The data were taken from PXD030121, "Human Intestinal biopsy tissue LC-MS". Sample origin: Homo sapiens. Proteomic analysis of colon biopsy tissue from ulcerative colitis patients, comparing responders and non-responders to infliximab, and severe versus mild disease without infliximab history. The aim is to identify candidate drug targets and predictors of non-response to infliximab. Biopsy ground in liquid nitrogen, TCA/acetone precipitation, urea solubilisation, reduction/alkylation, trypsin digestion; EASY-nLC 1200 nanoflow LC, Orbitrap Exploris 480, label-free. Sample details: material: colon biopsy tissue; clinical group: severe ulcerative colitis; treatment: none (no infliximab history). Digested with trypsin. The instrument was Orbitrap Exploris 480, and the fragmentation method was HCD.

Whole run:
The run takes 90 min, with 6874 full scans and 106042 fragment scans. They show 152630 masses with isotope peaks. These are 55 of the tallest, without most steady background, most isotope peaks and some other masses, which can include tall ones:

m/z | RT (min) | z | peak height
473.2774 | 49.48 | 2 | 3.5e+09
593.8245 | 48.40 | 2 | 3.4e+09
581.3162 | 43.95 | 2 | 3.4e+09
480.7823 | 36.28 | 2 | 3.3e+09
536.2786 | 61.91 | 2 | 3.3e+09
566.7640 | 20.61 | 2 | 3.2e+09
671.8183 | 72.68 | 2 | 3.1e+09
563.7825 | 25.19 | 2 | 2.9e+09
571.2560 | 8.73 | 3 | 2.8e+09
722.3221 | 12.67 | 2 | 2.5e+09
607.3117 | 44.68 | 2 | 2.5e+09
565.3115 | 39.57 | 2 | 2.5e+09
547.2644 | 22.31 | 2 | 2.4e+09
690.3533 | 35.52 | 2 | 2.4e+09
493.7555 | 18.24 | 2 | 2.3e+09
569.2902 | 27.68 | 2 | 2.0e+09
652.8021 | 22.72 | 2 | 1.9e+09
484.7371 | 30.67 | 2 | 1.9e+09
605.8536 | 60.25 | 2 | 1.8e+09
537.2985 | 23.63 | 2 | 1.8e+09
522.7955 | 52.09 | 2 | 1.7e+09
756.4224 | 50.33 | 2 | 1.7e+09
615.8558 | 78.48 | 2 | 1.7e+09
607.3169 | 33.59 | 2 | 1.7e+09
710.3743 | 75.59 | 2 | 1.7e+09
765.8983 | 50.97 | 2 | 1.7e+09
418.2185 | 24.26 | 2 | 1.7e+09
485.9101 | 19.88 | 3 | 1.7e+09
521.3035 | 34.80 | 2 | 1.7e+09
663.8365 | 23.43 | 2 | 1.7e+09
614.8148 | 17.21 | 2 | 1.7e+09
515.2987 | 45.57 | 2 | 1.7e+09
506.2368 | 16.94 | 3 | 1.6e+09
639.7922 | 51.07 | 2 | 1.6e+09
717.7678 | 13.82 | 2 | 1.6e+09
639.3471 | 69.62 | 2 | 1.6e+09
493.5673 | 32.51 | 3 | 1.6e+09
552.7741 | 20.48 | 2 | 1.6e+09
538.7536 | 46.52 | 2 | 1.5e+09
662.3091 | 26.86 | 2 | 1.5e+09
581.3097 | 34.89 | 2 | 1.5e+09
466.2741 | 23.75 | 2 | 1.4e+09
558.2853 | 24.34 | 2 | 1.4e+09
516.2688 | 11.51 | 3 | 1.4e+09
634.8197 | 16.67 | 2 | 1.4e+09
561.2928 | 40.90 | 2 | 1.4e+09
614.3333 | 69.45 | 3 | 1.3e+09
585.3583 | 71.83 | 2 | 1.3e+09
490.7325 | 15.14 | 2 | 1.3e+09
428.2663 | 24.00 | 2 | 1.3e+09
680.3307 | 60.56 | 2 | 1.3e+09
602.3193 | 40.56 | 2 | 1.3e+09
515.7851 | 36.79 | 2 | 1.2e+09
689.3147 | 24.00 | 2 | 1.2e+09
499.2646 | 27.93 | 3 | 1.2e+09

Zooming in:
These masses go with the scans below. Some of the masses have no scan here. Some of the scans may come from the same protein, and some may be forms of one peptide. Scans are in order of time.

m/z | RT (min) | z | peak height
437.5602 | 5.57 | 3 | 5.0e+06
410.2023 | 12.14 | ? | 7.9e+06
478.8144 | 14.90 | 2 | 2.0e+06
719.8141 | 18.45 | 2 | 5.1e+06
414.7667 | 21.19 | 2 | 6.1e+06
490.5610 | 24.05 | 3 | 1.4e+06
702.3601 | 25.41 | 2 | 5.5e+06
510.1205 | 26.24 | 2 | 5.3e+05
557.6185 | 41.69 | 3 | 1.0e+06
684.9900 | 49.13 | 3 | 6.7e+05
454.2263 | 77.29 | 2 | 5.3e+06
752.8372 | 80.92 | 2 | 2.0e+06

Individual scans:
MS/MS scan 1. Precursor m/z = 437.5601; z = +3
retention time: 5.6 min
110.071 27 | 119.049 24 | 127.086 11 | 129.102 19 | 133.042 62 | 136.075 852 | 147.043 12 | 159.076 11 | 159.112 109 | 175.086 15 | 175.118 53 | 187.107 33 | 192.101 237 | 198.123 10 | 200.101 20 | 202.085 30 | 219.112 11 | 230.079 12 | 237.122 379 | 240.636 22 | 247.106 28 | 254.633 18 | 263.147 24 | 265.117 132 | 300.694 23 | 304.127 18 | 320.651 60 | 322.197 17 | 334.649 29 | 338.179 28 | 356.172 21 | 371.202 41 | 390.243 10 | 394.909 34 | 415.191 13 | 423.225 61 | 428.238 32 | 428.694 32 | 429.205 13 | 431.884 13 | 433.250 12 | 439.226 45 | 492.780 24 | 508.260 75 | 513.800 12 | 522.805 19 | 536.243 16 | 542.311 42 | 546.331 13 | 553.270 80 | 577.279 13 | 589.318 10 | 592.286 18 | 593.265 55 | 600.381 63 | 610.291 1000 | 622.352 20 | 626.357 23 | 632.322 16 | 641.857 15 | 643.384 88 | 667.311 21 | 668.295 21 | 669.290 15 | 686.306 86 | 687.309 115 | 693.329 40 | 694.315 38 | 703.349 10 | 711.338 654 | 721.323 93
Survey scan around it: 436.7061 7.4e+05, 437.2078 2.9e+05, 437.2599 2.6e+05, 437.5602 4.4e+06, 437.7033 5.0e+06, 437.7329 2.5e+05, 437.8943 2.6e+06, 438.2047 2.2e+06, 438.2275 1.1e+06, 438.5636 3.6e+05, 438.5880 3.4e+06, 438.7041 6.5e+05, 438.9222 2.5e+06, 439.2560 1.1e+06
Shortlist:
#1 RVDHC(cam)PIK(carb)SR, 0.40
Interpreted peaks: 175.118 y1+, 433.250 y3+, 546.331 y4+, 643.384 y5+, 322.197 y5++, 371.202 b3+, 508.260 b4+, 254.633 b4++, 668.295 b5+, 334.649 b5++, 626.357 y5-NH3+, 431.884 precursor-NH3+++, 110.071 immonium H, 133.042 immonium C(cam)

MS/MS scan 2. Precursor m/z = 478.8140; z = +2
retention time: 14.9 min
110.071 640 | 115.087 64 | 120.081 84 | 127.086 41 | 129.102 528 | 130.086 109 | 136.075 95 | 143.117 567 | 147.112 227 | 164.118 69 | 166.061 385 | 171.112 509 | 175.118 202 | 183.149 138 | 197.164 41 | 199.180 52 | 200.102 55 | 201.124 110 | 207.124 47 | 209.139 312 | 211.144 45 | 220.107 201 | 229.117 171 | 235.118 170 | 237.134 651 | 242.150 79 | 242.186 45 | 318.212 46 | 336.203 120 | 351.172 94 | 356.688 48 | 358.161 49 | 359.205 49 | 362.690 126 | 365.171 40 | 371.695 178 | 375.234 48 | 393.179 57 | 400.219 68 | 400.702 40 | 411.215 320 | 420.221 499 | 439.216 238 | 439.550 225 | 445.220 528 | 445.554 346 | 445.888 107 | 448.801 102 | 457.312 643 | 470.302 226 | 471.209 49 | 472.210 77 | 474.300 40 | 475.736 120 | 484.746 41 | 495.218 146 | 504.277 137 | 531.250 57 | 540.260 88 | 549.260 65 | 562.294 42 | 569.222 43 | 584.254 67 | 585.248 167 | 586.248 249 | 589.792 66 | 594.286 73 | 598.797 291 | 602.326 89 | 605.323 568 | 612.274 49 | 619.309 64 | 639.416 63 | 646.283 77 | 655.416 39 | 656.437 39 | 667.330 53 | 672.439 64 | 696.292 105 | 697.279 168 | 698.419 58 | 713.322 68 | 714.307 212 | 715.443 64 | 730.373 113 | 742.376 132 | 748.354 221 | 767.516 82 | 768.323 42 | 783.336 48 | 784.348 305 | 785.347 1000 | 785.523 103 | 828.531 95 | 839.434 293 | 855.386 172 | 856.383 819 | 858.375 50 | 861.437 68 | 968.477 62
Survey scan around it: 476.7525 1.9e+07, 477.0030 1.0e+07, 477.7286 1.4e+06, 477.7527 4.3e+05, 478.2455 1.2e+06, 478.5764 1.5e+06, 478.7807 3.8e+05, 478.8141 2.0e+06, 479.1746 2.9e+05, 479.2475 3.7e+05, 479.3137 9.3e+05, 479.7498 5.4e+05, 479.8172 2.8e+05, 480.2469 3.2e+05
Shortlist:
#1 KLQIGVK(carb)K, 0.40
Interpreted peaks: 147.112 y1+, 318.212 y2+, 474.300 y4+, 715.443 y6+, 828.531 y7+, 242.186 b2+, 639.416 b6+, 129.102 y1-H2O+, 130.086 y1-NH3+, 698.419 y6-NH3+, 470.302 precursor-NH3++

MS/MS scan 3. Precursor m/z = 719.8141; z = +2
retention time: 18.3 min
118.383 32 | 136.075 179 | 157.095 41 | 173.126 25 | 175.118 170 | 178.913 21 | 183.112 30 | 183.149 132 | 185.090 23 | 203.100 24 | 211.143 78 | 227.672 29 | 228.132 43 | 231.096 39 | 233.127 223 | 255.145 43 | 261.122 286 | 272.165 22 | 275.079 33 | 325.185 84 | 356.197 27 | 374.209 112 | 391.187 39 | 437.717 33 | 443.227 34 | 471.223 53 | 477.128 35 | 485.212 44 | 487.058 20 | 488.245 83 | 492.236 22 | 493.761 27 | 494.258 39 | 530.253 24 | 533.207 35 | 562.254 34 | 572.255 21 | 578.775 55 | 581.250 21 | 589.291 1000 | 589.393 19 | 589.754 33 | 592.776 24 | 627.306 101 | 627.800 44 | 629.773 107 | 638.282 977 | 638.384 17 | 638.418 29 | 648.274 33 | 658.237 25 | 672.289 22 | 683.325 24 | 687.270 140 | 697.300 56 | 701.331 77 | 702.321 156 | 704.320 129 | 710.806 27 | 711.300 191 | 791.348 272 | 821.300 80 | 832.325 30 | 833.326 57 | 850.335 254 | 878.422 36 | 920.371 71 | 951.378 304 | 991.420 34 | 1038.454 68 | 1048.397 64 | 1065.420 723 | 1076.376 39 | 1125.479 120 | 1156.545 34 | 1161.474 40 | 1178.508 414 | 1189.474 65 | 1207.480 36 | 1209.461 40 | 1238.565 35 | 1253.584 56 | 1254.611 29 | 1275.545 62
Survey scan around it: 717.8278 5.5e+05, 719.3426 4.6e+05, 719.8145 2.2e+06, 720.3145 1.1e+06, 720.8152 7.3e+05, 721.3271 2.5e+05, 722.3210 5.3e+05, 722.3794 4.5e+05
Shortlist:
#1 YPLNC(cam)SDPTSER, 0.99
Interpreted peaks: 175.118 y1+, 391.187 y3+, 492.236 y4+, 589.291 y5+, 704.320 y6+, 791.348 y7+, 951.378 y8+, 1065.420 y9+, 533.207 y9++, 1178.508 y10+, 589.754 y10++, 1275.545 y11+, 638.282 y11++, 261.122 b2+, 374.209 b3+, 488.245 b4+, 648.274 b5+, 850.335 b7+, 572.255 y5-NH3+, 1048.397 y9-NH3+, 1161.474 y10-NH3+, 581.250 y10-NH3++, 629.773 y11-NH3++, 356.197 b3-H2O+, 471.223 b4-NH3+, 832.325 b7-H2O+, 833.326 b7-NH3+, 233.127 a2+, 710.806 precursor-H2O++, 711.300 precursor-NH3++, 183.149 internal PL-CO, 211.143 internal PL, 228.132 internal LN, 275.079 internal NC(cam), 325.185 internal PLN, 485.212 internal PLNC(cam), 687.270 internal PLNC(cam)SD, 136.075 immonium Y

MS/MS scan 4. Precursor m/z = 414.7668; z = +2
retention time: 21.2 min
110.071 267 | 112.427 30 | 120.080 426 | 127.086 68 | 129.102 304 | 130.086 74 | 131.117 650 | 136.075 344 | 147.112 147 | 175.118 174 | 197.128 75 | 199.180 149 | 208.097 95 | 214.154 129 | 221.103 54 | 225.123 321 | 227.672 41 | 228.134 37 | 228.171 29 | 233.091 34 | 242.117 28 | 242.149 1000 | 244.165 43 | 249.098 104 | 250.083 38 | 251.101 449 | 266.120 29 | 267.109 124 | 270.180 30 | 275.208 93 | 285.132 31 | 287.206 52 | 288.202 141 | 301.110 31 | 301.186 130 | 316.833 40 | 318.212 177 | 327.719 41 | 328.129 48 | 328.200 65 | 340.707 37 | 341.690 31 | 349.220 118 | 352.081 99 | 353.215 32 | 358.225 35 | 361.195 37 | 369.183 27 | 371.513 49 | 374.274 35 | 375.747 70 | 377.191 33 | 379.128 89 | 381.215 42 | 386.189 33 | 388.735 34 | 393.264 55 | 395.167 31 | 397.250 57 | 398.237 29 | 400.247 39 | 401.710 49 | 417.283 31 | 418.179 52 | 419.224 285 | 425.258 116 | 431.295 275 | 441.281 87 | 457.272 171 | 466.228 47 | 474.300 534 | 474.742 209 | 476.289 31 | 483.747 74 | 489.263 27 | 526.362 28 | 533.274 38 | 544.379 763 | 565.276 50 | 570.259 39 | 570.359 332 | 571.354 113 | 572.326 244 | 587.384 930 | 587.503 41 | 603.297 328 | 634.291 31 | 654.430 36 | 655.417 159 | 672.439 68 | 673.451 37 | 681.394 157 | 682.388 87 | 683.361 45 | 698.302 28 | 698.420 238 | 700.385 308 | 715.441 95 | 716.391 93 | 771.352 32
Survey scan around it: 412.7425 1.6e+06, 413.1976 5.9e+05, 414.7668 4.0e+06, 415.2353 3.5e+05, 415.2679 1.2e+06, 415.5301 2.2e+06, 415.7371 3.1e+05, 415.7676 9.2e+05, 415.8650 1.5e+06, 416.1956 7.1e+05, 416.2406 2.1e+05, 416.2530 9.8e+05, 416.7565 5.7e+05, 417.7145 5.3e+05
Shortlist:
#1 LQIGVK(carb)K, 0.90
Interpreted peaks: 147.112 y1+, 318.212 y2+, 417.283 y3+, 474.300 y4+, 587.384 y5+, 715.441 y6+, 358.225 y6++, 242.149 b2+, 129.102 y1-H2O+, 130.086 y1-NH3+, 301.186 y2-NH3+, 457.272 y4-NH3+, 570.359 y5-NH3+, 698.420 y6-NH3+, 225.123 b2-NH3+, 214.154 a2+, 270.180 internal IGV, 398.237 internal QIGV, 441.281 internal IGVK(carb)

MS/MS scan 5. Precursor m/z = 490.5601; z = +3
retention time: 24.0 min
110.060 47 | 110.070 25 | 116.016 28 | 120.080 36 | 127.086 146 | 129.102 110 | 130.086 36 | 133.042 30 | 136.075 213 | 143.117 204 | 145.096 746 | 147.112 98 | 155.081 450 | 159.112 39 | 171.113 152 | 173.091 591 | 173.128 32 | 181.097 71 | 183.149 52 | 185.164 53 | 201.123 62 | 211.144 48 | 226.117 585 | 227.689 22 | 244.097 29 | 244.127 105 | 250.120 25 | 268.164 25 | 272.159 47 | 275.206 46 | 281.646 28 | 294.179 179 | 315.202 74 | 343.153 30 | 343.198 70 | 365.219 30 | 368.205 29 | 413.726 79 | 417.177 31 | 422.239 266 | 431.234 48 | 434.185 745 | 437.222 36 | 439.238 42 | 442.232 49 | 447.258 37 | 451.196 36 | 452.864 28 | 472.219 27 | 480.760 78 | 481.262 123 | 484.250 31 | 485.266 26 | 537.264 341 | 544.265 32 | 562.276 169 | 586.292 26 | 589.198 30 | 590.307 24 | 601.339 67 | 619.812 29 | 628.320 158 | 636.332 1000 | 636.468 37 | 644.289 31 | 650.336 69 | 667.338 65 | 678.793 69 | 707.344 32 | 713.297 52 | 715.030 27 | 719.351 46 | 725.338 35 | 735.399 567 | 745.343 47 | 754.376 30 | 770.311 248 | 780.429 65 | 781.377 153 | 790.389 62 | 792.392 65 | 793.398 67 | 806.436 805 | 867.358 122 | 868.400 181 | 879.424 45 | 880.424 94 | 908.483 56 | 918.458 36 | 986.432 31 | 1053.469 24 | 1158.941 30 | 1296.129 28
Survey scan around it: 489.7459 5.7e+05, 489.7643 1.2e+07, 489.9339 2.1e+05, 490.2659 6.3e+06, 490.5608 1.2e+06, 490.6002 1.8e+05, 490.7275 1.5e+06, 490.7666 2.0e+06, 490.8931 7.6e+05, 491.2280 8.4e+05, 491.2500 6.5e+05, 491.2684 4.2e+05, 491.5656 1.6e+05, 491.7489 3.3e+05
Shortlist:
#1 LPC(cam)IC(cam)TYN(deam)GDKK, 0.85
Interpreted peaks: 147.112 y1+, 275.206 y2+, 447.258 y4+, 562.276 y5+, 281.646 y5++, 725.338 y6+, 986.432 y8+, 678.793 y11++, 452.864 y11+++, 211.144 b2+, 484.250 b4+, 644.289 b5+, 745.343 b6+, 129.102 y1-H2O+, 130.086 y1-NH3+, 544.265 y5-H2O+, 707.344 y6-H2O+, 183.149 a2+, 133.042 immonium C(cam), 136.075 immonium Y

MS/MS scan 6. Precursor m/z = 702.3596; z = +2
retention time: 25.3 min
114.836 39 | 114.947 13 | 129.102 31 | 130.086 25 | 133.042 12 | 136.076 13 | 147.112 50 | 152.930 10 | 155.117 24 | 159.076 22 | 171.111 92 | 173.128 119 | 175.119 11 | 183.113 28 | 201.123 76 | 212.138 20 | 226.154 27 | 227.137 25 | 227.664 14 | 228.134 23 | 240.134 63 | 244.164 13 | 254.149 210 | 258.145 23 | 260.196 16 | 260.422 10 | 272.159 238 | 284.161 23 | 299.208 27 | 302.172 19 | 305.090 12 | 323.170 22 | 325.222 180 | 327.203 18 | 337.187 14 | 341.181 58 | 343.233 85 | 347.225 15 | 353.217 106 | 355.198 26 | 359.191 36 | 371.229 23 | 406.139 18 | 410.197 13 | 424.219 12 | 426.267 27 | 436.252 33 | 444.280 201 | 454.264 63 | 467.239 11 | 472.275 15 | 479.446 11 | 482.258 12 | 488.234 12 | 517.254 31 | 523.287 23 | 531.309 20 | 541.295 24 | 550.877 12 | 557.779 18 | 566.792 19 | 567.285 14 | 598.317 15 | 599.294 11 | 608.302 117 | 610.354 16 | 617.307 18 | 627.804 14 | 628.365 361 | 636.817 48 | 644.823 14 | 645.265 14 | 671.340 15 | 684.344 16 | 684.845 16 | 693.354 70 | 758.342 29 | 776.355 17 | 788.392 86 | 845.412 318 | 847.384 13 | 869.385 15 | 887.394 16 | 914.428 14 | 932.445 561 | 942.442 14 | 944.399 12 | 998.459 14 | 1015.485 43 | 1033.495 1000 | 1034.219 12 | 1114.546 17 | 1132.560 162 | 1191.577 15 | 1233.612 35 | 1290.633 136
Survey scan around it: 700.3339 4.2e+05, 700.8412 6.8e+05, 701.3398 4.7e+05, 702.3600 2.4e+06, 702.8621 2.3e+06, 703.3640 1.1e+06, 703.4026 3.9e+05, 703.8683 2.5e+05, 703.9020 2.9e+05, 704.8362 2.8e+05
Shortlist:
#1 IGTVTSGC(cam)PSPSLK, 0.99
Interpreted peaks: 147.112 y1+, 260.196 y2+, 347.225 y3+, 444.280 y4+, 531.309 y5+, 628.365 y6+, 788.392 y7+, 845.412 y8+, 932.445 y9+, 1033.495 y10+, 517.254 y10++, 1132.560 y11+, 566.792 y11++, 1233.612 y12+, 617.307 y12++, 1290.633 y13+, 171.111 b2+, 272.159 b3+, 371.229 b4+, 472.275 b5+, 776.355 b8+, 129.102 y1-H2O+, 130.086 y1-NH3+, 426.267 y4-H2O+, 610.354 y6-H2O+, 914.428 y9-H2O+, 1015.485 y10-H2O+, 1114.546 y11-H2O+, 557.779 y11-H2O++, 608.302 y12-H2O++, 636.817 y13-H2O++, 254.149 b3-H2O+, 353.217 b4-H2O+, 454.264 b5-H2O+, 541.295 b6-H2O+, 598.317 b7-H2O+, 758.342 b8-H2O+, 942.442 b10-H2O+, 244.164 a3+, 343.233 a4+, 693.354 precursor-H2O++, 159.076 internal GT, 173.128 internal TV-CO, 183.113 internal TV-H2O, 201.123 internal TV, 240.134 internal GTV-H2O, 258.145 internal GTV, 284.161 internal TVT-H2O, 302.172 internal TVT, 305.090 internal SGC(cam), 359.191 internal GTVT, 406.139 internal TSGC(cam), 482.258 internal PSPSL, 133.042 immonium C(cam)

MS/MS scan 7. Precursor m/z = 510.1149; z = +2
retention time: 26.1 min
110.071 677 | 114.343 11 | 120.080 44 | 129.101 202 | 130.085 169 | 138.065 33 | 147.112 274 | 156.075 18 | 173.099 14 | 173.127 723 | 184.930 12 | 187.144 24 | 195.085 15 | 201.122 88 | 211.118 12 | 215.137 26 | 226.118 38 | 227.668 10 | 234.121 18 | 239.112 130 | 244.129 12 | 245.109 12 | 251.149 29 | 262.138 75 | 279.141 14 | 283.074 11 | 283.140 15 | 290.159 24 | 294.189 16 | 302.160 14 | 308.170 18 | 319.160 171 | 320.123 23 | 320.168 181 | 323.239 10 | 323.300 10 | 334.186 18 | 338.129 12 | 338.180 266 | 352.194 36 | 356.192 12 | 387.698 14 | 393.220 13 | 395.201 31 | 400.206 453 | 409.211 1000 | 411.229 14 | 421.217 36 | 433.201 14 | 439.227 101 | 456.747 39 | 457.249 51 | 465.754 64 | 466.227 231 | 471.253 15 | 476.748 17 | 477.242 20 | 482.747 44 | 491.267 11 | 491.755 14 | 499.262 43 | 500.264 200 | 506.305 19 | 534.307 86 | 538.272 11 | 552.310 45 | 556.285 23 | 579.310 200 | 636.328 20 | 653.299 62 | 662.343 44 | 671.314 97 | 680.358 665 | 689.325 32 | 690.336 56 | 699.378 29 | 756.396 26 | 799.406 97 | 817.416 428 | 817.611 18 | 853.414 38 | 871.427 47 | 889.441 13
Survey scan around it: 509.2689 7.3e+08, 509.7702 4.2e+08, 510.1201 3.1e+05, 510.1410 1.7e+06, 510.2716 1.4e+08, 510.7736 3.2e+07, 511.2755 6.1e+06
Shortlist: unassigned
Part of the spectrum fits: SLHTLFGDK, 2+, precursor 509.27. Ions: 147.112 y1+, 201.122 b2+, 262.138 y2+, 319.160 y3+, 338.180 b3+, 439.227 b4+, 466.227 y4+, 552.310 b5+, 579.310 y5+, 680.358 y6+, 699.378 b6+, 817.416 y7+, 871.427 b8+

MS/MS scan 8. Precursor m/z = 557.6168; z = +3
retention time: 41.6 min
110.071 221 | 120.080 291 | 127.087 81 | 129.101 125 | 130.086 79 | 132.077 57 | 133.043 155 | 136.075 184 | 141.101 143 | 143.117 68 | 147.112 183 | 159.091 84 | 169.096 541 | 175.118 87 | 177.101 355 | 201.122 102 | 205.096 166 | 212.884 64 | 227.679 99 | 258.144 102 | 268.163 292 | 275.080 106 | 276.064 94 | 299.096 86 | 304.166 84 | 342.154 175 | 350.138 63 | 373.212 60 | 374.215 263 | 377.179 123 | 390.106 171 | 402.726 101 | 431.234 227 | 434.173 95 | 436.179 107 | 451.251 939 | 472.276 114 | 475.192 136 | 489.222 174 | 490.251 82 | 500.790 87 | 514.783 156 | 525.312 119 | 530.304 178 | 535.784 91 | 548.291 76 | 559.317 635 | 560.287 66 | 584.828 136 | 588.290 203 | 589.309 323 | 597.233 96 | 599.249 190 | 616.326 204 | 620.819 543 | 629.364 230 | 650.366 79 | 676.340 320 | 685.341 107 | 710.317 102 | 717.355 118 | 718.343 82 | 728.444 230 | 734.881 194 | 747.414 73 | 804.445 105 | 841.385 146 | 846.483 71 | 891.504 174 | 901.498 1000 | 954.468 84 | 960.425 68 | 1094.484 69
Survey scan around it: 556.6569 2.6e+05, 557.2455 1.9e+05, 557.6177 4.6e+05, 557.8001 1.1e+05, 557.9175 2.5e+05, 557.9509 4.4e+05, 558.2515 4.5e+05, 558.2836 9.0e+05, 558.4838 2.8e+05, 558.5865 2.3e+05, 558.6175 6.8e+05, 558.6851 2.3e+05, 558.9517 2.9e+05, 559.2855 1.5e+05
Shortlist:
#1 GGC(cam)DLPAVPGPPHGLAR, 0.99
Interpreted peaks: 175.118 y1+, 650.366 y6+, 747.414 y7+, 374.215 y7++, 804.445 y8+, 402.726 y8++, 901.498 y9+, 451.251 y9++, 500.790 y10++, 584.828 y12++, 275.080 b3+, 390.106 b4+, 268.163 internal PAV, 110.071 immonium H, 133.043 immonium C(cam)

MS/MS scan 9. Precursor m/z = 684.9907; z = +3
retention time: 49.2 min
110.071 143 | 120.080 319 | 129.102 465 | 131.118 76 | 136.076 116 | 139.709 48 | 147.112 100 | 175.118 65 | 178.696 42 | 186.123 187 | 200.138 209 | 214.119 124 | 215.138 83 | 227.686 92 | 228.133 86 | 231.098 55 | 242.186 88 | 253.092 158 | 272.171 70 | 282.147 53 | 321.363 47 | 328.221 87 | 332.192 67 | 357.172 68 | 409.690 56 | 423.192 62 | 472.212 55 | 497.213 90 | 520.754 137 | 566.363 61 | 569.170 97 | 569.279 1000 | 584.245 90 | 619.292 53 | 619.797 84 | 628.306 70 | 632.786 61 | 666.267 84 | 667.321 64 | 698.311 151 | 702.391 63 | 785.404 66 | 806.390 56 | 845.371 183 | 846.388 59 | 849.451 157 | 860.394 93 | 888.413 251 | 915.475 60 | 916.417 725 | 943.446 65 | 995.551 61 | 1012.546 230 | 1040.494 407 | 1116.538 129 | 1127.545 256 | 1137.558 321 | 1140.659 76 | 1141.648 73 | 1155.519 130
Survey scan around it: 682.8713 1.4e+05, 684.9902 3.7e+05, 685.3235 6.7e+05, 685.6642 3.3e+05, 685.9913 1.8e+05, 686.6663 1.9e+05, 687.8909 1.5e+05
Shortlist:
#1 AERDPEFAPPSDYFVGQK, 0.99
Interpreted peaks: 147.112 y1+, 332.192 y3+, 943.446 y8+, 1040.494 y9+, 520.754 y9++, 1137.558 y10+, 472.212 b4+, 569.279 b5+, 698.311 b6+, 845.371 b7+, 423.192 b7++, 916.417 b8+, 129.102 y1-H2O+, 888.413 a8+, 120.080 immonium F, 136.076 immonium Y

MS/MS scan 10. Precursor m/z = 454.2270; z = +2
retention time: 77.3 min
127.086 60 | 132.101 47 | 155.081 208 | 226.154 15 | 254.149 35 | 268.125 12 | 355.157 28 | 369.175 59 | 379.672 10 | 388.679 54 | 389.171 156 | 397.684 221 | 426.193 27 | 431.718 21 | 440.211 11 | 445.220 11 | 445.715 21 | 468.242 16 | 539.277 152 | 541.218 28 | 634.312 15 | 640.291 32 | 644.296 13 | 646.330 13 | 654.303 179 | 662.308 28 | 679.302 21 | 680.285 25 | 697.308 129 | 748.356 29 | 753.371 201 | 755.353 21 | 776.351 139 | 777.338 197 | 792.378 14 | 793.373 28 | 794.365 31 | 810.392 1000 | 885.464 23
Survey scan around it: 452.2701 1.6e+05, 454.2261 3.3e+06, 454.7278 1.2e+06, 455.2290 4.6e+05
Shortlist:
#1 IFGTNENL, 0.90
Interpreted peaks: 132.101 y1+, 794.365 y7+, 662.308 b6+, 776.351 b7+, 777.338 y7-NH3+, 644.296 b6-H2O+, 445.220 precursor-H2O++, 445.715 precursor-NH3++

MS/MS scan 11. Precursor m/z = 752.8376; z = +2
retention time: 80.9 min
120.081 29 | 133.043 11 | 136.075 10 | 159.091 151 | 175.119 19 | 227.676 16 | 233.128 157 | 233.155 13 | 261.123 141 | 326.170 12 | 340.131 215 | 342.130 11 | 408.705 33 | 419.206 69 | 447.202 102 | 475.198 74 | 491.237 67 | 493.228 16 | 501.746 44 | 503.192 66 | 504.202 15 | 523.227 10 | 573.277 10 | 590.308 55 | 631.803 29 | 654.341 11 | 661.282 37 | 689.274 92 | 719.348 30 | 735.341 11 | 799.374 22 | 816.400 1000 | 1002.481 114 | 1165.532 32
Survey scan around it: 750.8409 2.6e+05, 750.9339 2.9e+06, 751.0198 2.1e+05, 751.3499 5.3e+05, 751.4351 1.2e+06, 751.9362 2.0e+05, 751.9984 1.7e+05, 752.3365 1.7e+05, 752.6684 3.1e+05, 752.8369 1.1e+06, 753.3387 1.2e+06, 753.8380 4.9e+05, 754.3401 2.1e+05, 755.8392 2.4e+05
Shortlist:
#1 C(pyrocam)VPYWPEVGMQR, 0.75
Interpreted peaks: 175.119 y1+, 491.237 y4+, 590.308 y5+, 719.348 y6+, 816.400 y7+, 408.705 y7++, 1002.481 y8+, 501.746 y8++, 1165.532 y9+, 631.803 y10++, 340.131 b3+, 503.192 b4+, 689.274 b5+, 573.277 y5-NH3+, 799.374 y7-NH3+, 493.228 y8-NH3++, 475.198 a4+, 661.282 a5+, 233.128 internal PY-CO, 261.123 internal PY, 326.170 internal PEV, 447.202 internal PYW, 136.075 immonium Y, 159.091 immonium W

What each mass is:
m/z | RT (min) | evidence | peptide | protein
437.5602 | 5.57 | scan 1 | RVDHC(cam)PIK(carb)SR (only a guess) | FKBP2, if the peptide is right
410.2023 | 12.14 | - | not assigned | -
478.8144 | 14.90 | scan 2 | KLQIGVK(carb)K (only a guess) | FKBP2, if the peptide is right
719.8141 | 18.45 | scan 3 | YPLNC(cam)SDPTSER | PTPN6
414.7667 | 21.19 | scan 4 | LQIGVK(carb)K | FKBP2
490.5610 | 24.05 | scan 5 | LPC(cam)IC(cam)TYN(deam)GDKK | STRN3
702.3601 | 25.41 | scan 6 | IGTVTSGC(cam)PSPSLK | AMT
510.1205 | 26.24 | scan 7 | not assigned | -
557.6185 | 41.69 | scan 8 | GGC(cam)DLPAVPGPPHGLAR | BCL3
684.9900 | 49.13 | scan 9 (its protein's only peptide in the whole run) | AERDPEFAPPSDYFVGQK | CCDC174 (rests on one peptide)
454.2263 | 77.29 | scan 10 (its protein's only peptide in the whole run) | IFGTNENL | SMIM27 (rests on one peptide)
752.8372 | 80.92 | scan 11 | C(pyrocam)VPYWPEVGMQR (uncertain) | PTPN6, if the peptide is right